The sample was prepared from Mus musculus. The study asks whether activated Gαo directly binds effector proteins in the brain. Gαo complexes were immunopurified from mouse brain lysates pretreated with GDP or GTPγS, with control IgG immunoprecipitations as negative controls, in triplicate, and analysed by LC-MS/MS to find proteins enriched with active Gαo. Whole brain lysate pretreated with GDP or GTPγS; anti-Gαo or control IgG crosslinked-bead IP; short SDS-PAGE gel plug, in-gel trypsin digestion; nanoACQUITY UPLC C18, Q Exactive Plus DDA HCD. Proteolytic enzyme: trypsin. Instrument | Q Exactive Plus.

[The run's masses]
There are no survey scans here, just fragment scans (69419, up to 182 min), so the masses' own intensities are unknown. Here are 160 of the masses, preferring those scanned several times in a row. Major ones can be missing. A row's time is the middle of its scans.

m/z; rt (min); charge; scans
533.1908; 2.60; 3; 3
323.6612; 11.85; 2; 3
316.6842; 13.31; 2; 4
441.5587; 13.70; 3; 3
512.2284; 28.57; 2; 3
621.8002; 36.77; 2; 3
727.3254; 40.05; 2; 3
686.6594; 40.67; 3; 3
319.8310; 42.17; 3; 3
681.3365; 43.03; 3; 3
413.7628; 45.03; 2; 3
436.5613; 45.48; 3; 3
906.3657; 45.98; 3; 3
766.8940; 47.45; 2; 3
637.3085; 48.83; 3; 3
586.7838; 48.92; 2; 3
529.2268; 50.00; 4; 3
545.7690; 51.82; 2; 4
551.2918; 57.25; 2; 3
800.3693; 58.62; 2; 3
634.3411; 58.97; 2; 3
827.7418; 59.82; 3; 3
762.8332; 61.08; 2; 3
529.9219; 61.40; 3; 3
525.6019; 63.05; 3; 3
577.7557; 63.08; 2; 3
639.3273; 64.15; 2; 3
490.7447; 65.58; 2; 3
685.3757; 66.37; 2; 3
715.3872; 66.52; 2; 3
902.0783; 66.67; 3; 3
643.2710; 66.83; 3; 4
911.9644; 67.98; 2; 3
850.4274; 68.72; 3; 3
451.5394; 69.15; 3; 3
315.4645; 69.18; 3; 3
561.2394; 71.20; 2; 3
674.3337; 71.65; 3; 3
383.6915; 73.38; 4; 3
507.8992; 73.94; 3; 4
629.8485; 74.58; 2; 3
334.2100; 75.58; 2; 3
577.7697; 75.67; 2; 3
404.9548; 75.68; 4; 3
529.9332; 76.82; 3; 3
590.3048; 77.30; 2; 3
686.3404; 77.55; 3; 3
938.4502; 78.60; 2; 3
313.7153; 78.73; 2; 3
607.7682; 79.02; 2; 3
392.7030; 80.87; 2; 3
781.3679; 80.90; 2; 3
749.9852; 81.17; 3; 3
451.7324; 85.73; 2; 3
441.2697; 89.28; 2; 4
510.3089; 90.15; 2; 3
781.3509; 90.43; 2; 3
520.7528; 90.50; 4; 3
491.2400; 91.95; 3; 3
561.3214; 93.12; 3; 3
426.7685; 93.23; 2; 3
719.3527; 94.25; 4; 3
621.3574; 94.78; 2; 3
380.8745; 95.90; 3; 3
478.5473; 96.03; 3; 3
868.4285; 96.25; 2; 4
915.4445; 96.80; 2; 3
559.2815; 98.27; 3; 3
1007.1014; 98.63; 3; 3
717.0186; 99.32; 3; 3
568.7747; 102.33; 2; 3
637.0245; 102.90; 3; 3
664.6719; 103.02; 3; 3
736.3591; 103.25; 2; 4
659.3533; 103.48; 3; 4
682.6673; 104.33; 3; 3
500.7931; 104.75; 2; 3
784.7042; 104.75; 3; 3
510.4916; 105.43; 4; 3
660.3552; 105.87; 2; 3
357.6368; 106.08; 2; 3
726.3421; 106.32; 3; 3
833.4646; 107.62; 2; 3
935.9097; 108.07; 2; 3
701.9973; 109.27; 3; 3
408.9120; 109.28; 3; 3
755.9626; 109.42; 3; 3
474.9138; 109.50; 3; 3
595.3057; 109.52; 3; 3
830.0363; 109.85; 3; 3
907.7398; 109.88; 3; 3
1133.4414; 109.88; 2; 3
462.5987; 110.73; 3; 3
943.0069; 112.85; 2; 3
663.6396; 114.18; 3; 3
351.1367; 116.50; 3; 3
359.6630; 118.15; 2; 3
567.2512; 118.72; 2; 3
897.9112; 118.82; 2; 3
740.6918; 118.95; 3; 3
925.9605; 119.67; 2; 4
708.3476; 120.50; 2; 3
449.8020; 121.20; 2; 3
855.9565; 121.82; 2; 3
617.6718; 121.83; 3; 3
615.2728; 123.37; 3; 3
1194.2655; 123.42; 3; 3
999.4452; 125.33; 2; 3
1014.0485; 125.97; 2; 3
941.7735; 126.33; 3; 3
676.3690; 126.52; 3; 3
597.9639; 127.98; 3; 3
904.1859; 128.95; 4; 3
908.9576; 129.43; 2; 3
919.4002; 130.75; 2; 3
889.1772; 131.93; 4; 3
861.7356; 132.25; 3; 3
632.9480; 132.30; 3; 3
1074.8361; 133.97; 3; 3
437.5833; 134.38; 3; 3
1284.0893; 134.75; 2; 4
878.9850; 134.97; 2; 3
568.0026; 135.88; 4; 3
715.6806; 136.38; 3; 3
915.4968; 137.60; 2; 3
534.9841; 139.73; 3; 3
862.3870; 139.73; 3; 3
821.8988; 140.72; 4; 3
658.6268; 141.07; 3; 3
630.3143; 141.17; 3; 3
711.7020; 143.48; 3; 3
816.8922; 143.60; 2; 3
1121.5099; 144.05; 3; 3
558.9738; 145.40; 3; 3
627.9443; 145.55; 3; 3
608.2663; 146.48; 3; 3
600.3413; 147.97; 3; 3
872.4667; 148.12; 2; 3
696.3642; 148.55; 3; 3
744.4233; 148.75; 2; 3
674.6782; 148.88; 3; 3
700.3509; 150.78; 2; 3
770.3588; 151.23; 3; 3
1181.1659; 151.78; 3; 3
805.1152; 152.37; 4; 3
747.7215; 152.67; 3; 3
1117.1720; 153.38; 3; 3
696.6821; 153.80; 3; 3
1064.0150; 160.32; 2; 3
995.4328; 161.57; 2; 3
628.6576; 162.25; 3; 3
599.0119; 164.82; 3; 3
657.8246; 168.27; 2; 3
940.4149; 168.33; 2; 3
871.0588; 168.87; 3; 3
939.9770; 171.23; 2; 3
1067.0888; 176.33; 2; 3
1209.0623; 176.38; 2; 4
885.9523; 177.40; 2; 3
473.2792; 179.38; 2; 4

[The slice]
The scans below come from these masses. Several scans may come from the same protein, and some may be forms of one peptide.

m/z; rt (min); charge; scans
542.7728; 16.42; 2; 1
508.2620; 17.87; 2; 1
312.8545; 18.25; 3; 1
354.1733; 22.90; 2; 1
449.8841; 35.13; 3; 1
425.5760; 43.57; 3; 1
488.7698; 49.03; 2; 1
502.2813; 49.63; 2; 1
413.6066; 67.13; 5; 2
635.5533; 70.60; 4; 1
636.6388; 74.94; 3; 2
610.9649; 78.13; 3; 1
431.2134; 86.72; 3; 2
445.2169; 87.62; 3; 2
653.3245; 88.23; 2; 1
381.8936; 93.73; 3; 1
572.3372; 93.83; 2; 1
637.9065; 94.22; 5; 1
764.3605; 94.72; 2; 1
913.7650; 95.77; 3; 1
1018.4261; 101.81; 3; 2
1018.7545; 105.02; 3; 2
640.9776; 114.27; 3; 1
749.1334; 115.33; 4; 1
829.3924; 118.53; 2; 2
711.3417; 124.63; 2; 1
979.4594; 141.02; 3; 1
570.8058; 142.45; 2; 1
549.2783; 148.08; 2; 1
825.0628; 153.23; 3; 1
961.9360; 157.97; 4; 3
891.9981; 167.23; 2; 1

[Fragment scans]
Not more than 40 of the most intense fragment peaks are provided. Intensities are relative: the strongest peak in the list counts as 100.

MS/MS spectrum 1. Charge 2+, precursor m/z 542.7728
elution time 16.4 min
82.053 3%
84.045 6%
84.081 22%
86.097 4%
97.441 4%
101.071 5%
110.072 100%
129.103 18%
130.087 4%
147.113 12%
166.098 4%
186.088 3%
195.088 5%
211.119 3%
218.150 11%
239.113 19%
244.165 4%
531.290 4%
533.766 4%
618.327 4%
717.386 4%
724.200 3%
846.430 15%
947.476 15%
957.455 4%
Annotated peaks: imm H (110.072) | imm K-NH3 (84.081) | b2 (239.113) | y1-H2O (129.103) | y9 (947.476) | y8 (846.430) | y1 (147.113) | y2 (218.150) | imm E-H2O (84.045) | imm Q (101.071) | y5 (531.290) | y6 (618.327) | y1-NH3 (130.087) | y7 (717.386) | prec-H2O²⁺ (533.766) | internal GQ (186.088) | a2 (211.119)
Best match: HTEVSGQQAK
Confidence: high, 99%
Alternative assignments: none
Source protein: Tripartite motif-containing protein 46 (Trim46, Q7TNM2)

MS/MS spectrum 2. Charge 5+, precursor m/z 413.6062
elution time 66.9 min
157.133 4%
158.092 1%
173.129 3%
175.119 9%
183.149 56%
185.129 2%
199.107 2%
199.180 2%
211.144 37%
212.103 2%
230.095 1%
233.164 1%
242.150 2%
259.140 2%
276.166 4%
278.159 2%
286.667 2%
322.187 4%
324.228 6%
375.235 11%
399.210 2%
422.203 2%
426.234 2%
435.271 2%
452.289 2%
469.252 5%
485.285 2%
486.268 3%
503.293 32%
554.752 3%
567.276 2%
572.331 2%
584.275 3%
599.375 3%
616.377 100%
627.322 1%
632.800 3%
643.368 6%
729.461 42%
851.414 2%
Annotated peaks: y1 (175.119) | y9²⁺ (584.275) | y10²⁺ (632.800) | b2 (199.107) | y4²⁺ (278.159) | y10³⁺ (422.203) | b4 (426.234) | y1-NH3 (158.092)
Best match: TPNLSSSLPC[+57.0215]SHLDSHRR
Confidence: medium, 80%
Alternative assignments: none
Source protein: Drebrin (Dbn1, Q9QXS6), if the peptide is right

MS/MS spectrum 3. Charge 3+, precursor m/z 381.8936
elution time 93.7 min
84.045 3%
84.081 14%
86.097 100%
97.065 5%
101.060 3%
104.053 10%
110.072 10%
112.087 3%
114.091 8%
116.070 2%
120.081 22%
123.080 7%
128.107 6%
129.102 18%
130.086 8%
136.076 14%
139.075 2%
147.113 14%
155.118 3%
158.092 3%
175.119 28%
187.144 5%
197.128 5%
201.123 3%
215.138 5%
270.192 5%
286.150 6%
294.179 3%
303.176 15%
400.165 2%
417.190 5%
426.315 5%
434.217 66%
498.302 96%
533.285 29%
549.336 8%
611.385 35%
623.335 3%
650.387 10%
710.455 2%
Annotated peaks: imm L/I (86.097) | b4 (498.302) | y3 (434.217) | b5 (611.385) | y4 (533.285) | y1 (175.119) | y2 (303.176) | imm M (104.053) | y2-NH3 (286.150) | y3-NH3 (417.190) | b2 (270.192) | imm Q-NH3 (84.045) | imm R-NH3 (112.087) | y1-NH3 (158.092) | b6 (710.455)
Best match: RIIDIVMQR
Confidence: high, 99%
Alternative assignments: none
Source protein: Kinesin-like protein KIF21B (Kif21b, Q9QXL1)

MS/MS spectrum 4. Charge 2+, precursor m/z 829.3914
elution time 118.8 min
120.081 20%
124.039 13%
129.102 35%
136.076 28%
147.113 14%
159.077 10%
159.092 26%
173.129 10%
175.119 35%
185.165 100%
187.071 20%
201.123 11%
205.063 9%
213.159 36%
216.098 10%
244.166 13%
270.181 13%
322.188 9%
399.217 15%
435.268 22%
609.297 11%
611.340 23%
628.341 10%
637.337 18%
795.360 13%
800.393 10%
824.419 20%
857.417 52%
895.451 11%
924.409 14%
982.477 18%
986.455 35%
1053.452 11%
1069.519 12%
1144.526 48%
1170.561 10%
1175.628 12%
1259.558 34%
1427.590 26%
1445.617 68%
Annotated peaks: a2 (185.165) | y13 (1445.617) | y7 (857.417) | y10 (1144.526) | b2 (213.159) | y8 (986.455) | y1 (175.119) | y11 (1259.558) | imm Y (136.076) | y3 (435.268) | imm F (120.081) | internal GE (187.071) | b3 (270.181) | internal GT (159.077) | y6 (800.393) | y2 (322.188)
Best match: VIGEDGTEGYSDLFR
Confidence: high, 99%
Alternative assignments: none
Source protein: Kinesin-like protein KIF21B (Kif21b, Q9QXL1)

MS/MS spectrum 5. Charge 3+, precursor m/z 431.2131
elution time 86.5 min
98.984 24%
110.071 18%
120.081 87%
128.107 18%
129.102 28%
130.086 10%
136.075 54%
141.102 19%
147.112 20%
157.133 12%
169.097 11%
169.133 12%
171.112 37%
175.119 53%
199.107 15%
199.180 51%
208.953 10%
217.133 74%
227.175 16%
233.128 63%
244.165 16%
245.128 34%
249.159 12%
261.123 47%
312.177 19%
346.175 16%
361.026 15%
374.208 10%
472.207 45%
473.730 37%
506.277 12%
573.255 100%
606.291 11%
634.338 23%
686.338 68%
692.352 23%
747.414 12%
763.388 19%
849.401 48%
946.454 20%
Annotated peaks: y4 (573.255) | imm F (120.081) | internal PF-CO (217.133) | y5 (686.338) | internal PY-CO (233.128) | imm Y (136.075) | y1 (175.119) | y6 (849.401) | internal PY (261.123) | y3 (472.207) | a2 (171.112) | y7²⁺ (473.730) | internal PF (245.128) | y7 (946.454) | y2 (312.177) | imm H (110.071) | b3 (346.175) | b2 (199.107) | b5 (606.291) | internal PYI (374.208)
Best match: TPFPYITC[+57.0215]HR
Confidence: high, 99%
Alternative assignments: none
Source protein: Drebrin (Dbn1, Q9QXS6)

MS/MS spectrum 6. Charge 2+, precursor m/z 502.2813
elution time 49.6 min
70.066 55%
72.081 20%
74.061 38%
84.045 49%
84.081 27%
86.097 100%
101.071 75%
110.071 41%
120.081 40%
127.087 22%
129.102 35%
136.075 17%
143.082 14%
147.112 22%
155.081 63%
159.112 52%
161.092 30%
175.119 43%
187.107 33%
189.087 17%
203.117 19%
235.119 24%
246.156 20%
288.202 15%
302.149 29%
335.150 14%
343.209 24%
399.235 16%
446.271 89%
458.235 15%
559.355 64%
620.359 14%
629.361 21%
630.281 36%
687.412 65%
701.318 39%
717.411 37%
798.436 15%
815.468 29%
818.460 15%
Annotated peaks: imm L/I (86.097) | y4 (446.271) | imm Q (101.071) | y6 (687.412) | y5 (559.355) | imm Q-NH3 (84.045) | y1 (175.119) | a1 (74.061) | a2 (161.092) | y7 (815.468) | b2 (189.087) | y7-H2O²⁺ (399.235) | y2 (288.202)
Best match: TSQQISALR
Confidence: high, 99%
Alternative assignments: none
Source protein: Kinesin-like protein KIF21B (Kif21b, Q9QXL1)

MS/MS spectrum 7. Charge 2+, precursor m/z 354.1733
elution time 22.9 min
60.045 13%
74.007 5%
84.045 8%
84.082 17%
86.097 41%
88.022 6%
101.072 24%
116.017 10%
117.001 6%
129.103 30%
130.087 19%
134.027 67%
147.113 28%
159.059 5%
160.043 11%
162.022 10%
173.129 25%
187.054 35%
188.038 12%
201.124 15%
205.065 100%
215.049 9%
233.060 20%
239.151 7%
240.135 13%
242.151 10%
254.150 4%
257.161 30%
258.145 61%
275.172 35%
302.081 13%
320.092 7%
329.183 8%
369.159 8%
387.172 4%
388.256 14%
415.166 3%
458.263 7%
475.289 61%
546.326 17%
Annotated peaks: no assignments
Best match: no peptide assigned

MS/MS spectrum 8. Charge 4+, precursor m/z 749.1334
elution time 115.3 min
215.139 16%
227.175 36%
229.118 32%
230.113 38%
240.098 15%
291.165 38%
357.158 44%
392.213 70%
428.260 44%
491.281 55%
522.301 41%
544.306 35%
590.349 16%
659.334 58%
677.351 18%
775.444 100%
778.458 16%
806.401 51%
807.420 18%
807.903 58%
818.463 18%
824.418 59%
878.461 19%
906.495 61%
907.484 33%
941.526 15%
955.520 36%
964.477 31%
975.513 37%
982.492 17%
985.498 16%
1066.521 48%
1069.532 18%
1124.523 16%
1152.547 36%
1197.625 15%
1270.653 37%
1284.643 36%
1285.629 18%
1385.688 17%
Annotated peaks: b8 (775.444) | y4 (392.213) | b9 (906.495) | y15²⁺ (807.903) | y5 (491.281) | b10 (1066.521) | b5 (522.301) | internal TQ (230.113) | y3 (291.165) | y9 (955.520) | y12 (1284.643) | internal DL (229.118) | y8 (818.463) | y13 (1385.688) | y6 (590.349) | b2 (215.139) | y11 (1197.625)
Best match: LTGHIGPVMC[+57.0215]LTVTQTSNQHDLVVTGSK
Confidence: high, 99%
Alternative assignments: none
Source protein: Kinesin-like protein KIF21B (Kif21b, Q9QXL1)

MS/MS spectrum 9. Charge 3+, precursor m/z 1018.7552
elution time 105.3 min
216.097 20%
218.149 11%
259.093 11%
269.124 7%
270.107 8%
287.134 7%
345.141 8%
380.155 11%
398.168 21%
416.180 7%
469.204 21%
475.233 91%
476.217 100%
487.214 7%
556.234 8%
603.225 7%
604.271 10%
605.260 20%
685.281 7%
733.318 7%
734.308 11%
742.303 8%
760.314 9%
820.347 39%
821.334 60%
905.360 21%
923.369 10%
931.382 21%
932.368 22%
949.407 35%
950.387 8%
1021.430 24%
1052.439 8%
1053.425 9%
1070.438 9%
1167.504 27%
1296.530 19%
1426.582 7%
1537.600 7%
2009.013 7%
Annotated peaks: y4 (475.233) | y7 (820.347) | y8 (949.407) | y10 (1167.504) | y8-NH3 (932.368) | y8-H2O (931.382) | b4-H2O (398.168) | b5-H2O (469.204) | b9-H2O (905.360) | internal SQ (216.097) | y11 (1296.530) | y2 (218.149) | internal EE (259.093) | y5 (604.271) | b9 (923.369) | b10 (1070.438) | b10-NH3 (1053.425) | b8 (760.314) | b8-H2O (742.303) | b3-H2O (270.107) | b10-H2O (1052.439) | internal SQE (345.141) | b6-H2O (556.234) | b5 (487.214) | y13-NH3 (1537.600) | internal GTQ (287.134) | b4 (416.180) | b7-H2O (685.281) | y6 (733.318) | internal GTQ-H2O (269.124)
Best match: EGTQASEGYFSQSQEEEFAQ[+0.9840]SEEPC[+57.0215]AK
Confidence: low, 55%
Alternative assignments: none
Source protein: Drebrin (Dbn1, Q9QXS6), if the peptide is right

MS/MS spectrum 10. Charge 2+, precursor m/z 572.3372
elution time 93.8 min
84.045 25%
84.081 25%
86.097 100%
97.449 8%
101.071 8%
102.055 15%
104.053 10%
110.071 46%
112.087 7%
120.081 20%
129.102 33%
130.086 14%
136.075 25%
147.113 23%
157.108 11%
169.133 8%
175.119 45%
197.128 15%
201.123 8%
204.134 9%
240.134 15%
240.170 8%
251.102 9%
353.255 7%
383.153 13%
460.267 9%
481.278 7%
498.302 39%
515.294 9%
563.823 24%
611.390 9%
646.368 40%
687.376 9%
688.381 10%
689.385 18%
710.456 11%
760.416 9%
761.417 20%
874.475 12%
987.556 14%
The same neutral mass as scan 3, in a different charge state and at about the same time. The peaks in common include that scan's b4, b5, b6 and y1.
Annotated peaks: imm L/I (86.097) | y1 (175.119) | y5 (646.368) | b4 (498.302) | imm Q-NH3 (84.045) | prec-NH3²⁺ (563.823) | y8 (987.556) | y7 (874.475) | b6 (710.456) | y1-H2O (157.108) | imm M (104.053) | b5 (611.390) | imm Q (101.071) | b4-NH3 (481.278) | imm R-NH3 (112.087)
Best match: RIIDIVMQR
Confidence: high, 99%
Alternative assignments: none
Source protein: Kinesin-like protein KIF21B (Kif21b, Q9QXL1)

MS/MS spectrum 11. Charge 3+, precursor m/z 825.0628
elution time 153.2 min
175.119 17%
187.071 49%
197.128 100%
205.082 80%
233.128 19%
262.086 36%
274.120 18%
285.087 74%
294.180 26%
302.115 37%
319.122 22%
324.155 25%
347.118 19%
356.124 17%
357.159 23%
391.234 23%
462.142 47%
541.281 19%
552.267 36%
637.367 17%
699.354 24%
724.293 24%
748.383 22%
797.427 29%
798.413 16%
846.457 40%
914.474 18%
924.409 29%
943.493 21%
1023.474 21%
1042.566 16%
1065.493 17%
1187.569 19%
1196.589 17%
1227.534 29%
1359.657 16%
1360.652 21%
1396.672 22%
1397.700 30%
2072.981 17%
Annotated peaks: b2 (197.128) | y2 (205.082) | y2-H2O (187.071) | internal C[+57.0215]WD (462.142) | internal PPEID (552.267) | b14²⁺ (797.427) | b3 (294.180) | internal PPE (324.155) | b4 (391.234) | b8 (914.474) | b6 (637.367) | b9 (1042.566)
Best match: VPPPVFYNKPPEIDITC[+57.0215]WDAD
Confidence: fairly high, 90%
Alternative assignments: none
Source protein: Drebrin (Dbn1, Q9QXS6)

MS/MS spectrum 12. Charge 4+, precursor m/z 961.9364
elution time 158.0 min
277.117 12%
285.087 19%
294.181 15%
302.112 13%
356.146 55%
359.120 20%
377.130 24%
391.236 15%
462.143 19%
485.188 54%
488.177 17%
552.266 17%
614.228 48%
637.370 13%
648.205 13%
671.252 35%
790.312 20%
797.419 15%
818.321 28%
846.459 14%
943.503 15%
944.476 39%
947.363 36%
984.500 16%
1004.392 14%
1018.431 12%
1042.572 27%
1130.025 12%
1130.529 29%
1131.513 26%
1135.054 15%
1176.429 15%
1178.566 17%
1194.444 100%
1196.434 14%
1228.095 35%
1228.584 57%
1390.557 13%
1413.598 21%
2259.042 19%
Compared with scan 11, the neutral mass is about 1371.55 Da heavier. The peaks in common include scan 11's b3, b4, b6, b9 and b14²⁺.
Annotated peaks: y11 (1194.444) | internal PEE (356.146) | internal PEEE (485.188) | internal PEEEE (614.228) | b21²⁺ (1228.095) | internal PEEEEG (671.252) | b9 (1042.572) | y4 (377.130) | y4-H2O (359.120) | internal C[+57.0215]WD (462.143) | internal WDAD (488.177) | internal PPEID (552.266) | b17²⁺ (984.500) | b14²⁺ (797.419) | b4 (391.236) | b3 (294.181) | y11-H2O (1176.429) | b19²⁺ (1135.054) | b6 (637.370) | y13 (1390.557)
Best match: VPPPVFYNKPPEIDITC[+57.0215]WDADPVPEEEEGFEGGD
Confidence: fairly high, 90%
Alternative assignments: none
Source protein: Drebrin (Dbn1, Q9QXS6)

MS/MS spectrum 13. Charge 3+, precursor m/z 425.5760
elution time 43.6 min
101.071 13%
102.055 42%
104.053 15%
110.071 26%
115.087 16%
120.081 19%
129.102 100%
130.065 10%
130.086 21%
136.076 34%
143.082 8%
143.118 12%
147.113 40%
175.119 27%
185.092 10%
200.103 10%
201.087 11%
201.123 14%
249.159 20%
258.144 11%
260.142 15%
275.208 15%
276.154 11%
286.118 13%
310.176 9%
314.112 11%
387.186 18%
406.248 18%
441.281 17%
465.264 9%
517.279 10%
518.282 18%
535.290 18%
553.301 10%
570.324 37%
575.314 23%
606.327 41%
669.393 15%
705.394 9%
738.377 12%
Annotated peaks: y1-H2O (129.102) | imm E (102.055) | y5 (606.327) | y1 (147.113) | b5 (570.324) | y1-NH3 (130.086) | y3 (406.248) | y4 (535.290) | b4 (441.281) | b6 (669.393) | y2 (275.208) | imm M (104.053) | imm Q (101.071) | b5-NH3 (553.301) | y4-H2O (517.279) | y6 (705.394)
Best match: KLQAEVAEMKK
Confidence: high, 99%
Alternative assignments: none
Source protein: Kinesin-like protein KIF21B (Kif21b, Q9QXL1)

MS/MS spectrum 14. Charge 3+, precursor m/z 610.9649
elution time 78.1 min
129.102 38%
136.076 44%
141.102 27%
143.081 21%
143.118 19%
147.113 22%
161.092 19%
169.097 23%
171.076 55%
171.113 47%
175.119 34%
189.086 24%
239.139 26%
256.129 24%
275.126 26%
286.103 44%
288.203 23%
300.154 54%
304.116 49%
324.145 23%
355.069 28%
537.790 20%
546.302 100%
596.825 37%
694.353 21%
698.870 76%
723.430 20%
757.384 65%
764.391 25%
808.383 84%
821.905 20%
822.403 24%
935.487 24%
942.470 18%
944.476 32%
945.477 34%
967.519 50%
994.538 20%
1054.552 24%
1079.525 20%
Annotated peaks: y10²⁺ (546.302) | y13²⁺ (698.870) | b2-H2O (171.076) | b3 (304.116) | b3-H2O (286.103) | y11²⁺ (596.825) | y1 (175.119) | y14²⁺ (764.391) | y15²⁺ isotope (822.403) | b2 (189.086) | y9 (994.538) | y15²⁺ (821.905) | y10-NH3²⁺ (537.790) | y6 (723.430) | a2 (161.092)
Best match: STDMGFTPPSSPPTRPR
Confidence: high, 99%
Alternative assignments: none
Source protein: Kinesin-like protein KIF21B (Kif21b, Q9QXL1)

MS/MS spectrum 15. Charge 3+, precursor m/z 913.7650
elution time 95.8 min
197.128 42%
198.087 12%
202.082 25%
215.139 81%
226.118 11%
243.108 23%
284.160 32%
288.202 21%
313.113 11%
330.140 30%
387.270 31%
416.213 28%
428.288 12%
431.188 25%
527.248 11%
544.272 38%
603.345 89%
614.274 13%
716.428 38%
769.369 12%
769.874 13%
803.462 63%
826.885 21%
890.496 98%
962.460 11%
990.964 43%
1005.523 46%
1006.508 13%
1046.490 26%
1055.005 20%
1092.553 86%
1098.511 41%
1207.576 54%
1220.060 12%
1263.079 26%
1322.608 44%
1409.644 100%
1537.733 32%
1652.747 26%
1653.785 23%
Annotated peaks: y13 (1409.644) | y8 (890.496) | y5 (603.345) | y10 (1092.553) | b2 (215.139) | y7 (803.462) | y11 (1207.576) | y9 (1005.523) | y12 (1322.608) | y19²⁺ (990.964) | b2-H2O (197.128) | y21²⁺ (1098.511) | y6 (716.428) | b5 (544.272) | y14 (1537.733) | b3-H2O (284.160) | y3 (387.270) | internal SNQ (330.140) | b4 (416.213) | y20-NH3²⁺ (1046.490) | y15 (1652.747) | y24²⁺ (1263.079) | internal TSNQ (431.188) | internal SN (202.082) | internal NQ (243.108) | y2 (288.202) | y15²⁺ (826.885) | y20²⁺ (1055.005) | b6-NH3 (614.274) | y14²⁺ isotope (769.874) | y14²⁺ (769.369) | y18²⁺ (962.460) | b5-NH3 (527.248)
Best match: LTSNQSQGSALDKSDDSDSSLSEVLR
Confidence: high, 99%
Alternative assignments: none
Source protein: Kinesin-like protein KIF21B (Kif21b, Q9QXL1)

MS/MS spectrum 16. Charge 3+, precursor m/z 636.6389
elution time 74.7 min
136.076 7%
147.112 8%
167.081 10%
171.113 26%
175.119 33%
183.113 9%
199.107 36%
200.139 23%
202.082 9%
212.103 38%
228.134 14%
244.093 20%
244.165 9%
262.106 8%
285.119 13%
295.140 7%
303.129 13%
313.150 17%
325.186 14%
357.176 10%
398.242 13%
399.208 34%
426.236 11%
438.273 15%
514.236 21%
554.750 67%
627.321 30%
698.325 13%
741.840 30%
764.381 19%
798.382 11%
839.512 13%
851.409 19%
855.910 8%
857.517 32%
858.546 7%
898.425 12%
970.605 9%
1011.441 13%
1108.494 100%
Annotated peaks: y9 (1108.494) | y9²⁺ (554.750) | internal PN (212.103) | b2 (199.107) | y3 (399.208) | y1 (175.119) | y13²⁺ (741.840) | y5 (627.321) | a2 (171.113) | internal NL-CO (200.139) | y4 (514.236) | y7 (851.409) | y6 (764.381) | b3 (313.150) | internal NL (228.134) | internal PNL (325.186) | a4 (398.242) | y8 (1011.441) | y12²⁺ (698.325) | b4 (426.236) | y14²⁺ (798.382) | b3-H2O (295.140)
Best match: TPNLSSSLPC[+57.0215]SHLDSHR
Confidence: high, 99%
Alternative assignments: none
Source protein: Drebrin (Dbn1, Q9QXS6)

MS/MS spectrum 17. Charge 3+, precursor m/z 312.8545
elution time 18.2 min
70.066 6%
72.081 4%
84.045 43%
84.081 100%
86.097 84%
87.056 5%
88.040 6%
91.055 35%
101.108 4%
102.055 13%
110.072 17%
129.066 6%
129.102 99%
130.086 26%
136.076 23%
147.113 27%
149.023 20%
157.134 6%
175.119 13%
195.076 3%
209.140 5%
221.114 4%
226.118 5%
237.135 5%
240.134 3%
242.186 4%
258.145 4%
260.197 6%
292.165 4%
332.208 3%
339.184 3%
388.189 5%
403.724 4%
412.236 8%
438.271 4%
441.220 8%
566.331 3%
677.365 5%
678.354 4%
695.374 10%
Annotated peaks: imm K-NH3 (84.081) | y1-H2O (129.102) | imm L/I (86.097) | imm E-H2O (84.045) | y1 (147.113) | y1-NH3 (130.086) | imm Y (136.076) | imm E (102.055) | y5 (695.374) | y6²⁺ (412.236) | y5-H2O (677.365) | imm K (101.108) | b2 (242.186) | y3 (438.271) | y6-NH3²⁺ (403.724) | y4 (566.331) | y5-H2O²⁺ (339.184)
Best match: LKEQYKK
Confidence: high, 99%
Alternative assignments: none
Source protein: Striatin (Strn, O55106) (or a close relative)

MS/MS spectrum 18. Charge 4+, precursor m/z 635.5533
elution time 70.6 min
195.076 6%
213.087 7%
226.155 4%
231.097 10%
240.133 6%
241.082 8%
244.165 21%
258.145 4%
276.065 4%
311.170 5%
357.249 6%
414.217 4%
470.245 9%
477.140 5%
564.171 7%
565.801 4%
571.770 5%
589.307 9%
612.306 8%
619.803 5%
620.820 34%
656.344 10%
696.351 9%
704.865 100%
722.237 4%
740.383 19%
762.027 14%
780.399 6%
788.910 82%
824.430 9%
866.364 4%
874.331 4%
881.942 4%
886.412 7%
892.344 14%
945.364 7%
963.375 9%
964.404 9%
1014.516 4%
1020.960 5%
Annotated peaks: y12²⁺ (704.865) | y14²⁺ (788.910) | y10²⁺ (620.820) | y13²⁺ (740.383) | b10 (892.344) | y11²⁺ (656.344) | y5 (589.307) | y12-NH3²⁺ (696.351) | y15²⁺ (824.430) | b11 (963.375) | y12³⁺ (470.245) | y10-NH3²⁺ (612.306) | b11-H2O (945.364) | b3-H2O (240.133) | y14-NH3²⁺ (780.399) | b4-H2O (311.170) | b10-H2O (874.331) | internal C[+57.0215]D (276.065) | b3 (258.145) | y10³⁺ (414.217) | y16²⁺ (881.942)
Best match: VASASGGSC[+57.0215]DAPAPAPFNHRPGRPY
Confidence: fairly high, 90%
Alternative assignments: none
Source protein: Drebrin (Dbn1, Q9QXS6)

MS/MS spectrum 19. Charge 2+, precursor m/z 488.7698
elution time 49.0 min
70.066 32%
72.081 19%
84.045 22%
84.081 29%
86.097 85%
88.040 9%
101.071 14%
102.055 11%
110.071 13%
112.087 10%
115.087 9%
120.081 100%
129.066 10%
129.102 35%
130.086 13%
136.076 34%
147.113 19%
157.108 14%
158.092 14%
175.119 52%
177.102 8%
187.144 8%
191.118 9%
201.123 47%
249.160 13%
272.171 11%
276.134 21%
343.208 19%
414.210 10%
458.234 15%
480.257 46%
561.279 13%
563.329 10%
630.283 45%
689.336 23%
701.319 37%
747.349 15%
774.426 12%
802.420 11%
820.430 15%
Annotated peaks: imm F (120.081) | imm L/I (86.097) | y1 (175.119) | prec-NH3²⁺ (480.257) | b5 (689.336) | imm E-H2O (84.045) | internal FQ (276.134) | y6 (820.430) | imm Q (101.071) | y1-H2O (157.108) | y1-NH3 (158.092) | b4 (561.279) | a6 (774.426) | imm E (102.055) | b6 (802.420) | imm R-NH3 (112.087) | b3 (414.210) | y4 (563.329)
Best match: RQEFQIR
Confidence: high, 99%
Alternative assignments: none
Source protein: Kinesin-like protein KIF21B (Kif21b, Q9QXL1)

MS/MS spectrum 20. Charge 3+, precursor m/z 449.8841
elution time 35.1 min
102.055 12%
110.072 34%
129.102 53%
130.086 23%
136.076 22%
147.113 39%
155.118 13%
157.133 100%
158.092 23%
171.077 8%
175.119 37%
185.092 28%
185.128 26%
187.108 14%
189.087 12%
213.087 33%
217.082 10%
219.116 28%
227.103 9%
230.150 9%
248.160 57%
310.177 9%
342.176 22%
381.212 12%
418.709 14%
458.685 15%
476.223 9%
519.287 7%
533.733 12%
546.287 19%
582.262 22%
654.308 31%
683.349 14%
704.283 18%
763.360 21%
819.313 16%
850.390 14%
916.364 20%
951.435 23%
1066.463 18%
Annotated peaks: a2 (157.133) | y2 (248.160) | y1-H2O (129.102) | y1 (147.113) | internal PD (213.087) | internal PD-CO (185.092) | b2 (185.128) | y8 (951.435) | y1-NH3 (130.086) | y10²⁺ (582.262) | y6 (763.360) | y9 (1066.463) | y7 (850.390) | imm E (102.055) | internal TS (189.087) | y9²⁺ (533.733) | internal DT (217.082) | y8²⁺ (476.223) | y2-H2O (230.150) | internal TS-H2O (171.077) | y4 (519.287)
Best match: ALPDTSEDRDTK
Confidence: high, 99%
Alternative assignments: none
Source protein: Striatin (Strn, O55106)

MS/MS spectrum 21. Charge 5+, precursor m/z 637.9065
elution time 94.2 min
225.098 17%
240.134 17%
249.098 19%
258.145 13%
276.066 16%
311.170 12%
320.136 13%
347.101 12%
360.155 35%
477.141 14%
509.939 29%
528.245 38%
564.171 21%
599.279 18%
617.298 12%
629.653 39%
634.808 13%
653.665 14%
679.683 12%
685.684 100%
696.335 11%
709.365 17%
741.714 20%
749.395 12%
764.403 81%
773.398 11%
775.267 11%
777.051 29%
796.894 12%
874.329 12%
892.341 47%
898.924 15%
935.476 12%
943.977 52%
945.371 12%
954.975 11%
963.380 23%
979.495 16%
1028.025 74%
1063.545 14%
Against scan 18, this peptide measures about 646.31 Da heavier. The peaks in common include that scan's b3, b10 and b11. Moved by the same mass, divided by the ion's charge: scan 18's y10²⁺ to 943.977 (y15²⁺ here), y10³⁺ to 629.653 (y15³⁺ here), y11²⁺ to 979.495 (y16²⁺ here), y12²⁺ to 1028.025 (y17²⁺ here), y12³⁺ to 685.684 (y17³⁺ here).
Annotated peaks: y17³⁺ (685.684) | y12²⁺ (764.403) | y17²⁺ (1028.025) | y15²⁺ (943.977) | b10 (892.341) | y15³⁺ (629.653) | internal PAPFN[+0.9840] (528.245) | internal PFN[+0.9840] (360.155) | y12³⁺ (509.939) | b11 (963.380) | y19³⁺ (741.714) | b8-H2O (599.279) | b3-H2O (240.134) | y18³⁺ (709.365) | internal C[+57.0215]D (276.066) | y16²⁺ (979.495) | y18²⁺ (1063.545) | b3 (258.145) | b11-H2O (945.371) | b4-H2O (311.170) | internal C[+57.0215]DA (347.101) | b10-H2O (874.329)
Best match: VASASGGSC[+57.0215]DAPAPAPFN[+0.9840]HRPGRPYC[+57.0215]PFIK
Confidence: medium, 80%
Alternative assignments: none
Source protein: Drebrin (Dbn1, Q9QXS6), if the peptide is right

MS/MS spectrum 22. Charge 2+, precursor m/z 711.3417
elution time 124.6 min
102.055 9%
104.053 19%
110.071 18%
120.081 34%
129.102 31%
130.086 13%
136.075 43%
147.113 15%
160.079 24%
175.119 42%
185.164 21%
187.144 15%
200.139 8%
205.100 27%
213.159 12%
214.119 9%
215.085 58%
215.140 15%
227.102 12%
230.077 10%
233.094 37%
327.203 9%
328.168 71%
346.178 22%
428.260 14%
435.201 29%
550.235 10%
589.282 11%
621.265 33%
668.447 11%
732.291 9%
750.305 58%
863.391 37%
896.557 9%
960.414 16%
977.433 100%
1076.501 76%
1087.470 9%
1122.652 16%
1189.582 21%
Annotated peaks: y8 (977.433) | y9 (1076.501) | b3-H2O (328.168) | y6 (750.305) | b2-H2O (215.085) | y1 (175.119) | y7 (863.391) | b2 (233.094) | y5 (621.265) | y3 (435.201) | a2 (205.100) | b3 (346.178) | y10 (1189.582) | internal IV-CO (185.164) | imm M (104.053) | y8-NH3 (960.414) | internal TI-CO (187.144) | internal TI (215.140) | internal IV (213.159) | internal VN (214.119) | internal IVN (327.203) | imm E (102.055) | y6-H2O (732.291)
Best match: MTIVNLEADMER
Confidence: high, 99%
Alternative assignments: none
Source protein: Kinesin-like protein KIF21B (Kif21b, Q9QXL1)
Apparently also in the isolation window: DGGAPEEVVAPLLR/2 at m/z 711.88, with b3 (230.077) | y6 (668.447) | y8 (896.557) | y10 (1122.652)

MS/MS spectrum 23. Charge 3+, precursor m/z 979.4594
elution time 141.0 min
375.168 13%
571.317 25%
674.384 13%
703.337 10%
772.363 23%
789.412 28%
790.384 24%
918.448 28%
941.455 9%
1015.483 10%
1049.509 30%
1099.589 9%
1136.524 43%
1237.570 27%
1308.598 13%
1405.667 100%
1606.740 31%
Annotated peaks: y13 (1405.667) | y10 (1136.524) | y16 (1606.740) | y9 (1049.509) | y8 (918.448) | y7 (789.412) | y11 (1237.570) | b8 (790.384) | b8-H2O (772.363) | b3 (375.168) | y12 (1308.598) | y6 (674.384) | b7 (703.337) | b11 (1015.483) | y29³⁺ (941.455)
Best match: NPYSLGASPAGPAFGGSPATSMEDASEVIR
Confidence: fairly high, 90%
Alternative assignments: none
Source protein: Kinesin-like protein KIF21B (Kif21b, Q9QXL1)

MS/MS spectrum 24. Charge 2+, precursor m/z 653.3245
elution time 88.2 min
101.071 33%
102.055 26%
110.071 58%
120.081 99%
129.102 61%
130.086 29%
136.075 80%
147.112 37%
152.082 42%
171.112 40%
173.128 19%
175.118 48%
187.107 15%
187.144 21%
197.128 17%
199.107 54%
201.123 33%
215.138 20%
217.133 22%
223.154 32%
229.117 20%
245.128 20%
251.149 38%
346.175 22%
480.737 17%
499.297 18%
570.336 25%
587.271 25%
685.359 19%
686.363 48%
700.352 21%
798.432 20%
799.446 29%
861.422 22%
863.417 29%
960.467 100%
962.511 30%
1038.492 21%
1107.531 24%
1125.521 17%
Relative to scan 5, this peptide measures about 14.02 Da heavier. Shared peaks include scan 5's b2, b3 and y1. Shifted by that mass, divided by the ion's charge: that scan's y4 to 587.271, y5 to 700.352, y6 to 863.417, y7 to 960.467, y7²⁺ to 480.737.
Annotated peaks: y7 (960.467) | imm F (120.081) | imm Y (136.075) | imm H (110.071) | b2 (199.107) | y1 (175.118) | a2 (171.112) | y6 (863.417) | y4 (587.271) | y8 (1107.531) | b3 (346.175) | internal PF-CO (217.133) | y5 (700.352) | internal IT-CO (187.144) | internal PF (245.128) | internal IT (215.138) | internal IT-H2O (197.128) | y7²⁺ (480.737)
Best match: TPFPYITC[+71.0371]HR
Confidence: medium, 70%
Alternative assignments: none
Source protein: Drebrin (Dbn1, Q9QXS6), if the peptide is right

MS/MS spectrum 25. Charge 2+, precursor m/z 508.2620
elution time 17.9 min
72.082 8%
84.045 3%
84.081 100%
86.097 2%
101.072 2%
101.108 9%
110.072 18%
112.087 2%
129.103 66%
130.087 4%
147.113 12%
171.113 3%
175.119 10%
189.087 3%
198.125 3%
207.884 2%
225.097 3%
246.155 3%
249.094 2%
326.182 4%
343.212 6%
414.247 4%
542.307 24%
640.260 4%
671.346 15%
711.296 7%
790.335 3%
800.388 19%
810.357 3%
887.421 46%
Annotated peaks: imm K-NH3 (84.081) | y9 (887.421) | y6 (542.307) | y8 (800.388) | y7 (671.346) | y1 (175.119) | a1 (101.108) | y3 (343.212) | y4 (414.247) | y3-NH3 (326.182) | imm E-H2O (84.045) | b2-H2O (198.125) | y2 (246.155) | imm R-NH3 (112.087)
Best match: KSEEGAAPAR
Confidence: high, 99%
Alternative assignments: none
Source protein: Tyrosine-protein kinase ABL2 (Abl2, Q4JIM5)

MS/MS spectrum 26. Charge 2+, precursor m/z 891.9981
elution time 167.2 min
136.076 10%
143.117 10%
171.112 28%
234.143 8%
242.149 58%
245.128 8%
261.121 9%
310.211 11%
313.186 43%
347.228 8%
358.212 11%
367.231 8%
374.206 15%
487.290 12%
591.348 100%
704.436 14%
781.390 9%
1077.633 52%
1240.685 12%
Annotated peaks: y5 (591.348) | b3 (242.149) | y9 (1077.633) | b4 (313.186) | b2 (171.112) | internal PYL (374.206) | y6 (704.436) | y10 (1240.685) | internal PYLL (487.290) | internal LPF (358.212) | a2 (143.117) | imm Y (136.076) | internal YP (261.121) | internal PF (245.128) | y3 (347.228) | y2 (234.143)
Best match: GLAAVMYPYLLPFISK
Confidence: high, 99%
Alternative assignments: none
Source protein: E3 ubiquitin-protein ligase listerin (Ltn1, Q6A009)

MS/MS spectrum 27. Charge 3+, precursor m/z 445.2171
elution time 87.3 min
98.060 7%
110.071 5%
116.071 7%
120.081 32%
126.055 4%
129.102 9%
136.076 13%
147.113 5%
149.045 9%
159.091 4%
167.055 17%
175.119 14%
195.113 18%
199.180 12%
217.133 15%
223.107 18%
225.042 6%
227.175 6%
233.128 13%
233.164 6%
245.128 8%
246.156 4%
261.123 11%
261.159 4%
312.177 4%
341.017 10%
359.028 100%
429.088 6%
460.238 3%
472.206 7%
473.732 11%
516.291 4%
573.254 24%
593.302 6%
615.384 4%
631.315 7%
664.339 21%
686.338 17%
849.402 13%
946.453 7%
Against scan 5, the neutral mass is about 42.01 Da heavier. The peaks in common include that scan's y1, y2, y3, y4, y5, y6, y7 and y7²⁺.
Annotated peaks: imm F (120.081) | y4 (573.254) | b2-H2O (223.107) | y5 (686.338) | y1 (175.119) | imm Y (136.076) | y6 (849.402) | y7²⁺ (473.732) | y7 (946.453) | a1 (116.071) | y3 (472.206) | imm H (110.071) | y2 (312.177)
Best match: [+42.0106]-TPFPYITC[+57.0215]HR
Confidence: fairly high, 90%
Alternative assignments: none
Source protein: Drebrin (Dbn1, Q9QXS6)

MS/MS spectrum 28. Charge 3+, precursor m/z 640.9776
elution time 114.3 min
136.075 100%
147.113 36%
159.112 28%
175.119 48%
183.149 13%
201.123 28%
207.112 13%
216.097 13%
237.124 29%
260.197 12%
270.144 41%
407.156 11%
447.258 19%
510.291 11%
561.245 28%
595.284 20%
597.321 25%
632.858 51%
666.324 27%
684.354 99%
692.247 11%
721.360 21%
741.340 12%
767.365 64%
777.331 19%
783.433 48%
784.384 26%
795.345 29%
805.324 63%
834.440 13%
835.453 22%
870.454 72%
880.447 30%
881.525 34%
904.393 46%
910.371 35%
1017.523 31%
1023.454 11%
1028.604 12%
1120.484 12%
Annotated peaks: imm Y (136.075) | y6 (684.354) | y8 (870.454) | b7 (805.324) | b8 (904.393) | y1 (147.113) | y9 (1017.523) | y5 (597.321) | internal LVFS (447.258) | a7 (777.331) | b10-H2O (1120.484) | y2 (260.197) | y4 (510.291) | b6 (692.247)
Best match: YC[+57.0215]SHSGLVFSVSSSYIK
Confidence: high, 99%
Alternative assignments: none
Source protein: Kinesin-like protein KIF21B (Kif21b, Q9QXL1)

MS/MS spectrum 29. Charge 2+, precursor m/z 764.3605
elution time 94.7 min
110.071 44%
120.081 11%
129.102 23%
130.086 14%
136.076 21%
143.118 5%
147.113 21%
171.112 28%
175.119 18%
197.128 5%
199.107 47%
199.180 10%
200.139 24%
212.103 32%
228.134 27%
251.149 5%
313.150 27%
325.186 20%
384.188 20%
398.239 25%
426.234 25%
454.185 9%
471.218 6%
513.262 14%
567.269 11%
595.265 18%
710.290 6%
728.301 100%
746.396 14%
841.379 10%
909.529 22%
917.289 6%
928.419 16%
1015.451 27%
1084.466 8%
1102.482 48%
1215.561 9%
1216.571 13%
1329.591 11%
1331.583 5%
Relative to scan 16, this peptide measures about 380.19 Da lighter. The peaks in common include scan 16's b2, b3 and b4. Moved by the same mass: scan 16's y6 to 384.188 (y3 here), y7 to 471.218 (y4 here), y9 to 728.301 (y6 here).
Annotated peaks: y6 (728.301) | y10 (1102.482) | b2 (199.107) | imm H (110.071) | internal PN (212.103) | a2 (171.112) | y9 (1015.451) | b3 (313.150) | internal NL (228.134) | b4 (426.234) | a4 (398.239) | internal NL-CO (200.139) | y3 (384.188) | internal PNL (325.186) | internal PC[+57.0215]SHL (595.265) | y8 (928.419) | b5 (513.262) | y11 isotope (1216.571) | y7 (841.379) | y11 (1215.561) | y10-H2O (1084.466) | y4 (471.218) | y6-H2O (710.290) | internal HL (251.149)
Best match: TPNLSSSLPC[+57.0215]SHLD
Confidence: high, 99%
Alternative assignments: none
Source protein: Drebrin (Dbn1, Q9QXS6)

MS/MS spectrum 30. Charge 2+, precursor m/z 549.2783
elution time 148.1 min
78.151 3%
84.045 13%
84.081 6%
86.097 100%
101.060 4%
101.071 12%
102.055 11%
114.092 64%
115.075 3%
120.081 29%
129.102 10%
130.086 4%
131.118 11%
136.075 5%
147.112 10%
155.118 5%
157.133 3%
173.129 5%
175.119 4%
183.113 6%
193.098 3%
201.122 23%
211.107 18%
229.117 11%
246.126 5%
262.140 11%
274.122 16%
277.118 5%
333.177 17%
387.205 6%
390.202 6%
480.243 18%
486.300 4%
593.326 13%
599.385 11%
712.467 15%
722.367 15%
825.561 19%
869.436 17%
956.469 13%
Annotated peaks: no assignments
Best match: no peptide assigned
Several fragments fit a peptide of similar m/z: LC[+57.0215]LLLTLPR/2 at m/z 549.84, with y1 (175.119) | b2 (274.122) | b3 (387.205) | y4 (486.300) | y5 (599.385) | y6 (712.467) | y7 (825.561)

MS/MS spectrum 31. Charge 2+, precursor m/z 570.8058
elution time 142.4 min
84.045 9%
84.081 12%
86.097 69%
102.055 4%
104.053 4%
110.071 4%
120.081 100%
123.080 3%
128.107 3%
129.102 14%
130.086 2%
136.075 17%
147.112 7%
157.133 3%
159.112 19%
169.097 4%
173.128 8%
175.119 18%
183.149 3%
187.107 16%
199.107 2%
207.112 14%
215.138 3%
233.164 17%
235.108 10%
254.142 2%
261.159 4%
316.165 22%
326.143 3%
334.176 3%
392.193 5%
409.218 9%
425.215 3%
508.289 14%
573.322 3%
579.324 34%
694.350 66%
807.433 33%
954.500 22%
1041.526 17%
Annotated peaks: imm F (120.081) | imm L/I (86.097) | y6 (694.350) | y5 (579.324) | y7 (807.433) | y8 (954.500) | b3-H2O (316.165) | a2 (159.112) | y1 (175.119) | y9 (1041.526) | internal FL-CO (233.164) | b2 (187.107) | internal SF-CO (207.112) | y4 (508.289) | internal SF (235.108) | y3 (409.218) | y3-NH3 (392.193) | b2-H2O (169.097) | internal FL (261.159) | b3 (334.176)
Best match: VSFLDAVSFR
Confidence: high, 99%
Alternative assignments: none
Source protein: Tripartite motif-containing protein 46 (Trim46, Q7TNM2)

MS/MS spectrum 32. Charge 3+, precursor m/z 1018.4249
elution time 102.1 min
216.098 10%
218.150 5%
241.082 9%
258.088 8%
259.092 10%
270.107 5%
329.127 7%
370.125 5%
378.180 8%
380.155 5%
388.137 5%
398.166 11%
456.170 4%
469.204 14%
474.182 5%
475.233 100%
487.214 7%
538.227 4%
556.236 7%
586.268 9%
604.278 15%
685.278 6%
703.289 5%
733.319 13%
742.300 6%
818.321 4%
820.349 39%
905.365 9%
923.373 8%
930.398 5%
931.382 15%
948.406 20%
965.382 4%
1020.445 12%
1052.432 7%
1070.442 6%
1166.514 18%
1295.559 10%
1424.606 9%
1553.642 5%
Annotated peaks: y4 (475.233) | y7 (820.349) | y8 (948.406) | y10 (1166.514) | y8-NH3 (931.382) | y5 (604.278) | b5-H2O (469.204) | y6 (733.319) | b4-H2O (398.166) | internal EE (259.092) | y11 (1295.559) | internal SQ (216.098) | y5-H2O (586.268) | b9-H2O (905.365) | internal EE-H2O (241.082) | y12 (1424.606) | internal PC[+57.0215] (258.088) | y3 (378.180) | b9 (923.373) | b5 (487.214) | internal PC[+57.0215]A (329.127) | b10-H2O (1052.432) | b6-H2O (556.236) | b8-H2O (742.300) | b7-H2O (685.278) | b10 (1070.442) | y2 (218.150) | y8-H2O (930.398) | internal EEE-H2O (370.125) | b7 (703.289) | b3-H2O (270.107) | y13 (1553.642) | internal SQEE (474.182) | internal EEE (388.137)
Best match: EGTQASEGYFSQSQEEEFAQSEEPC[+57.0215]AK
Confidence: high, 99%
Alternative assignments: none
Source protein: Drebrin (Dbn1, Q9QXS6)

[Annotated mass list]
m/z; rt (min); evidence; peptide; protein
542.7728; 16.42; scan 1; HTEVSGQQAK; Trim46
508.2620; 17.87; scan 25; KSEEGAAPAR; Abl2
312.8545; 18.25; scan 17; LKEQYKK; Strn (or a close relative)
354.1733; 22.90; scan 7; unassigned; -
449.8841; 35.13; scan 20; ALPDTSEDRDTK; Strn
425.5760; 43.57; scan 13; KLQAEVAEMKK; Kif21b
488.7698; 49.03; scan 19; RQEFQIR; Kif21b
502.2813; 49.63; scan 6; TSQQISALR; Kif21b
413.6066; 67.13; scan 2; TPNLSSSLPC[+57.0215]SHLDSHRR (uncertain); Dbn1, if the peptide is right
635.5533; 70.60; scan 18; VASASGGSC[+57.0215]DAPAPAPFNHRPGRPY; Dbn1
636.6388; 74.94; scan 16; TPNLSSSLPC[+57.0215]SHLDSHR; Dbn1
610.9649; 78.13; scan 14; STDMGFTPPSSPPTRPR; Kif21b
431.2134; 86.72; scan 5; TPFPYITC[+57.0215]HR; Dbn1
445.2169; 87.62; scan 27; [+42.0106]-TPFPYITC[+57.0215]HR; Dbn1
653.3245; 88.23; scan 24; TPFPYITC[+71.0371]HR (uncertain); Dbn1, if the peptide is right
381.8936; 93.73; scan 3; RIIDIVMQR; Kif21b
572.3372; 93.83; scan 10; RIIDIVMQR; Kif21b
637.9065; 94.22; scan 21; VASASGGSC[+57.0215]DAPAPAPFN[+0.9840]HRPGRPYC[+57.0215]PFIK (uncertain); Dbn1, if the peptide is right
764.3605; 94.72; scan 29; TPNLSSSLPC[+57.0215]SHLD; Dbn1
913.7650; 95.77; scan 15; LTSNQSQGSALDKSDDSDSSLSEVLR; Kif21b
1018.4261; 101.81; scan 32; EGTQASEGYFSQSQEEEFAQSEEPC[+57.0215]AK; Dbn1
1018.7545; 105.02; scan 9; EGTQASEGYFSQSQEEEFAQ[+0.9840]SEEPC[+57.0215]AK (uncertain); Dbn1, if the peptide is right
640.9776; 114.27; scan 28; YC[+57.0215]SHSGLVFSVSSSYIK; Kif21b
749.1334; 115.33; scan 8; LTGHIGPVMC[+57.0215]LTVTQTSNQHDLVVTGSK; Kif21b
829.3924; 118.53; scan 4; VIGEDGTEGYSDLFR; Kif21b
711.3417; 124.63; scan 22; MTIVNLEADMER; Kif21b
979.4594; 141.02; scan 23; NPYSLGASPAGPAFGGSPATSMEDASEVIR; Kif21b
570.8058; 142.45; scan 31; VSFLDAVSFR; Trim46
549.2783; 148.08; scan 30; unassigned; -
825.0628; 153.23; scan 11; VPPPVFYNKPPEIDITC[+57.0215]WDAD; Dbn1
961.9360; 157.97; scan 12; VPPPVFYNKPPEIDITC[+57.0215]WDADPVPEEEEGFEGGD; Dbn1
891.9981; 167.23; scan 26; GLAAVMYPYLLPFISK; Ltn1

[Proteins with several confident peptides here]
- Scans 1 and 31: 2 peptides of Tripartite motif-containing protein 46 (Trim46, Q7TNM2). These scans cover residues 301-310 and 702-711 of its 759 residues.
- Scans 3, 4, 6, 8, 10, 13, 14, 15, 19, 22, 23 and 28: 11 peptides of Kinesin-like protein KIF21B (Kif21b, Q9QXL1). These scans cover residues 382-390, 409-423, 514-543, 748-758, 794-800, 923-943, 1233-1249, 1258-1283, 1358-1374 and 1451-1478 of its 1668 residues.
- Scans 5, 11, 12, 16, 18, 27, 29 and 32: 7 peptides of Drebrin (Dbn1, Q9QXS6). These scans cover residues 300-324, 348-374 and 646-706 of its 706 residues. Scans 2, 9, 21 and 24 may belong here too.
- Scans 17 and 20: 2 peptides of Striatin (Strn, O55106). These scans cover residues 271-282 and 332-338 of its 780 residues. 1 of the peptides could also come from a close relative.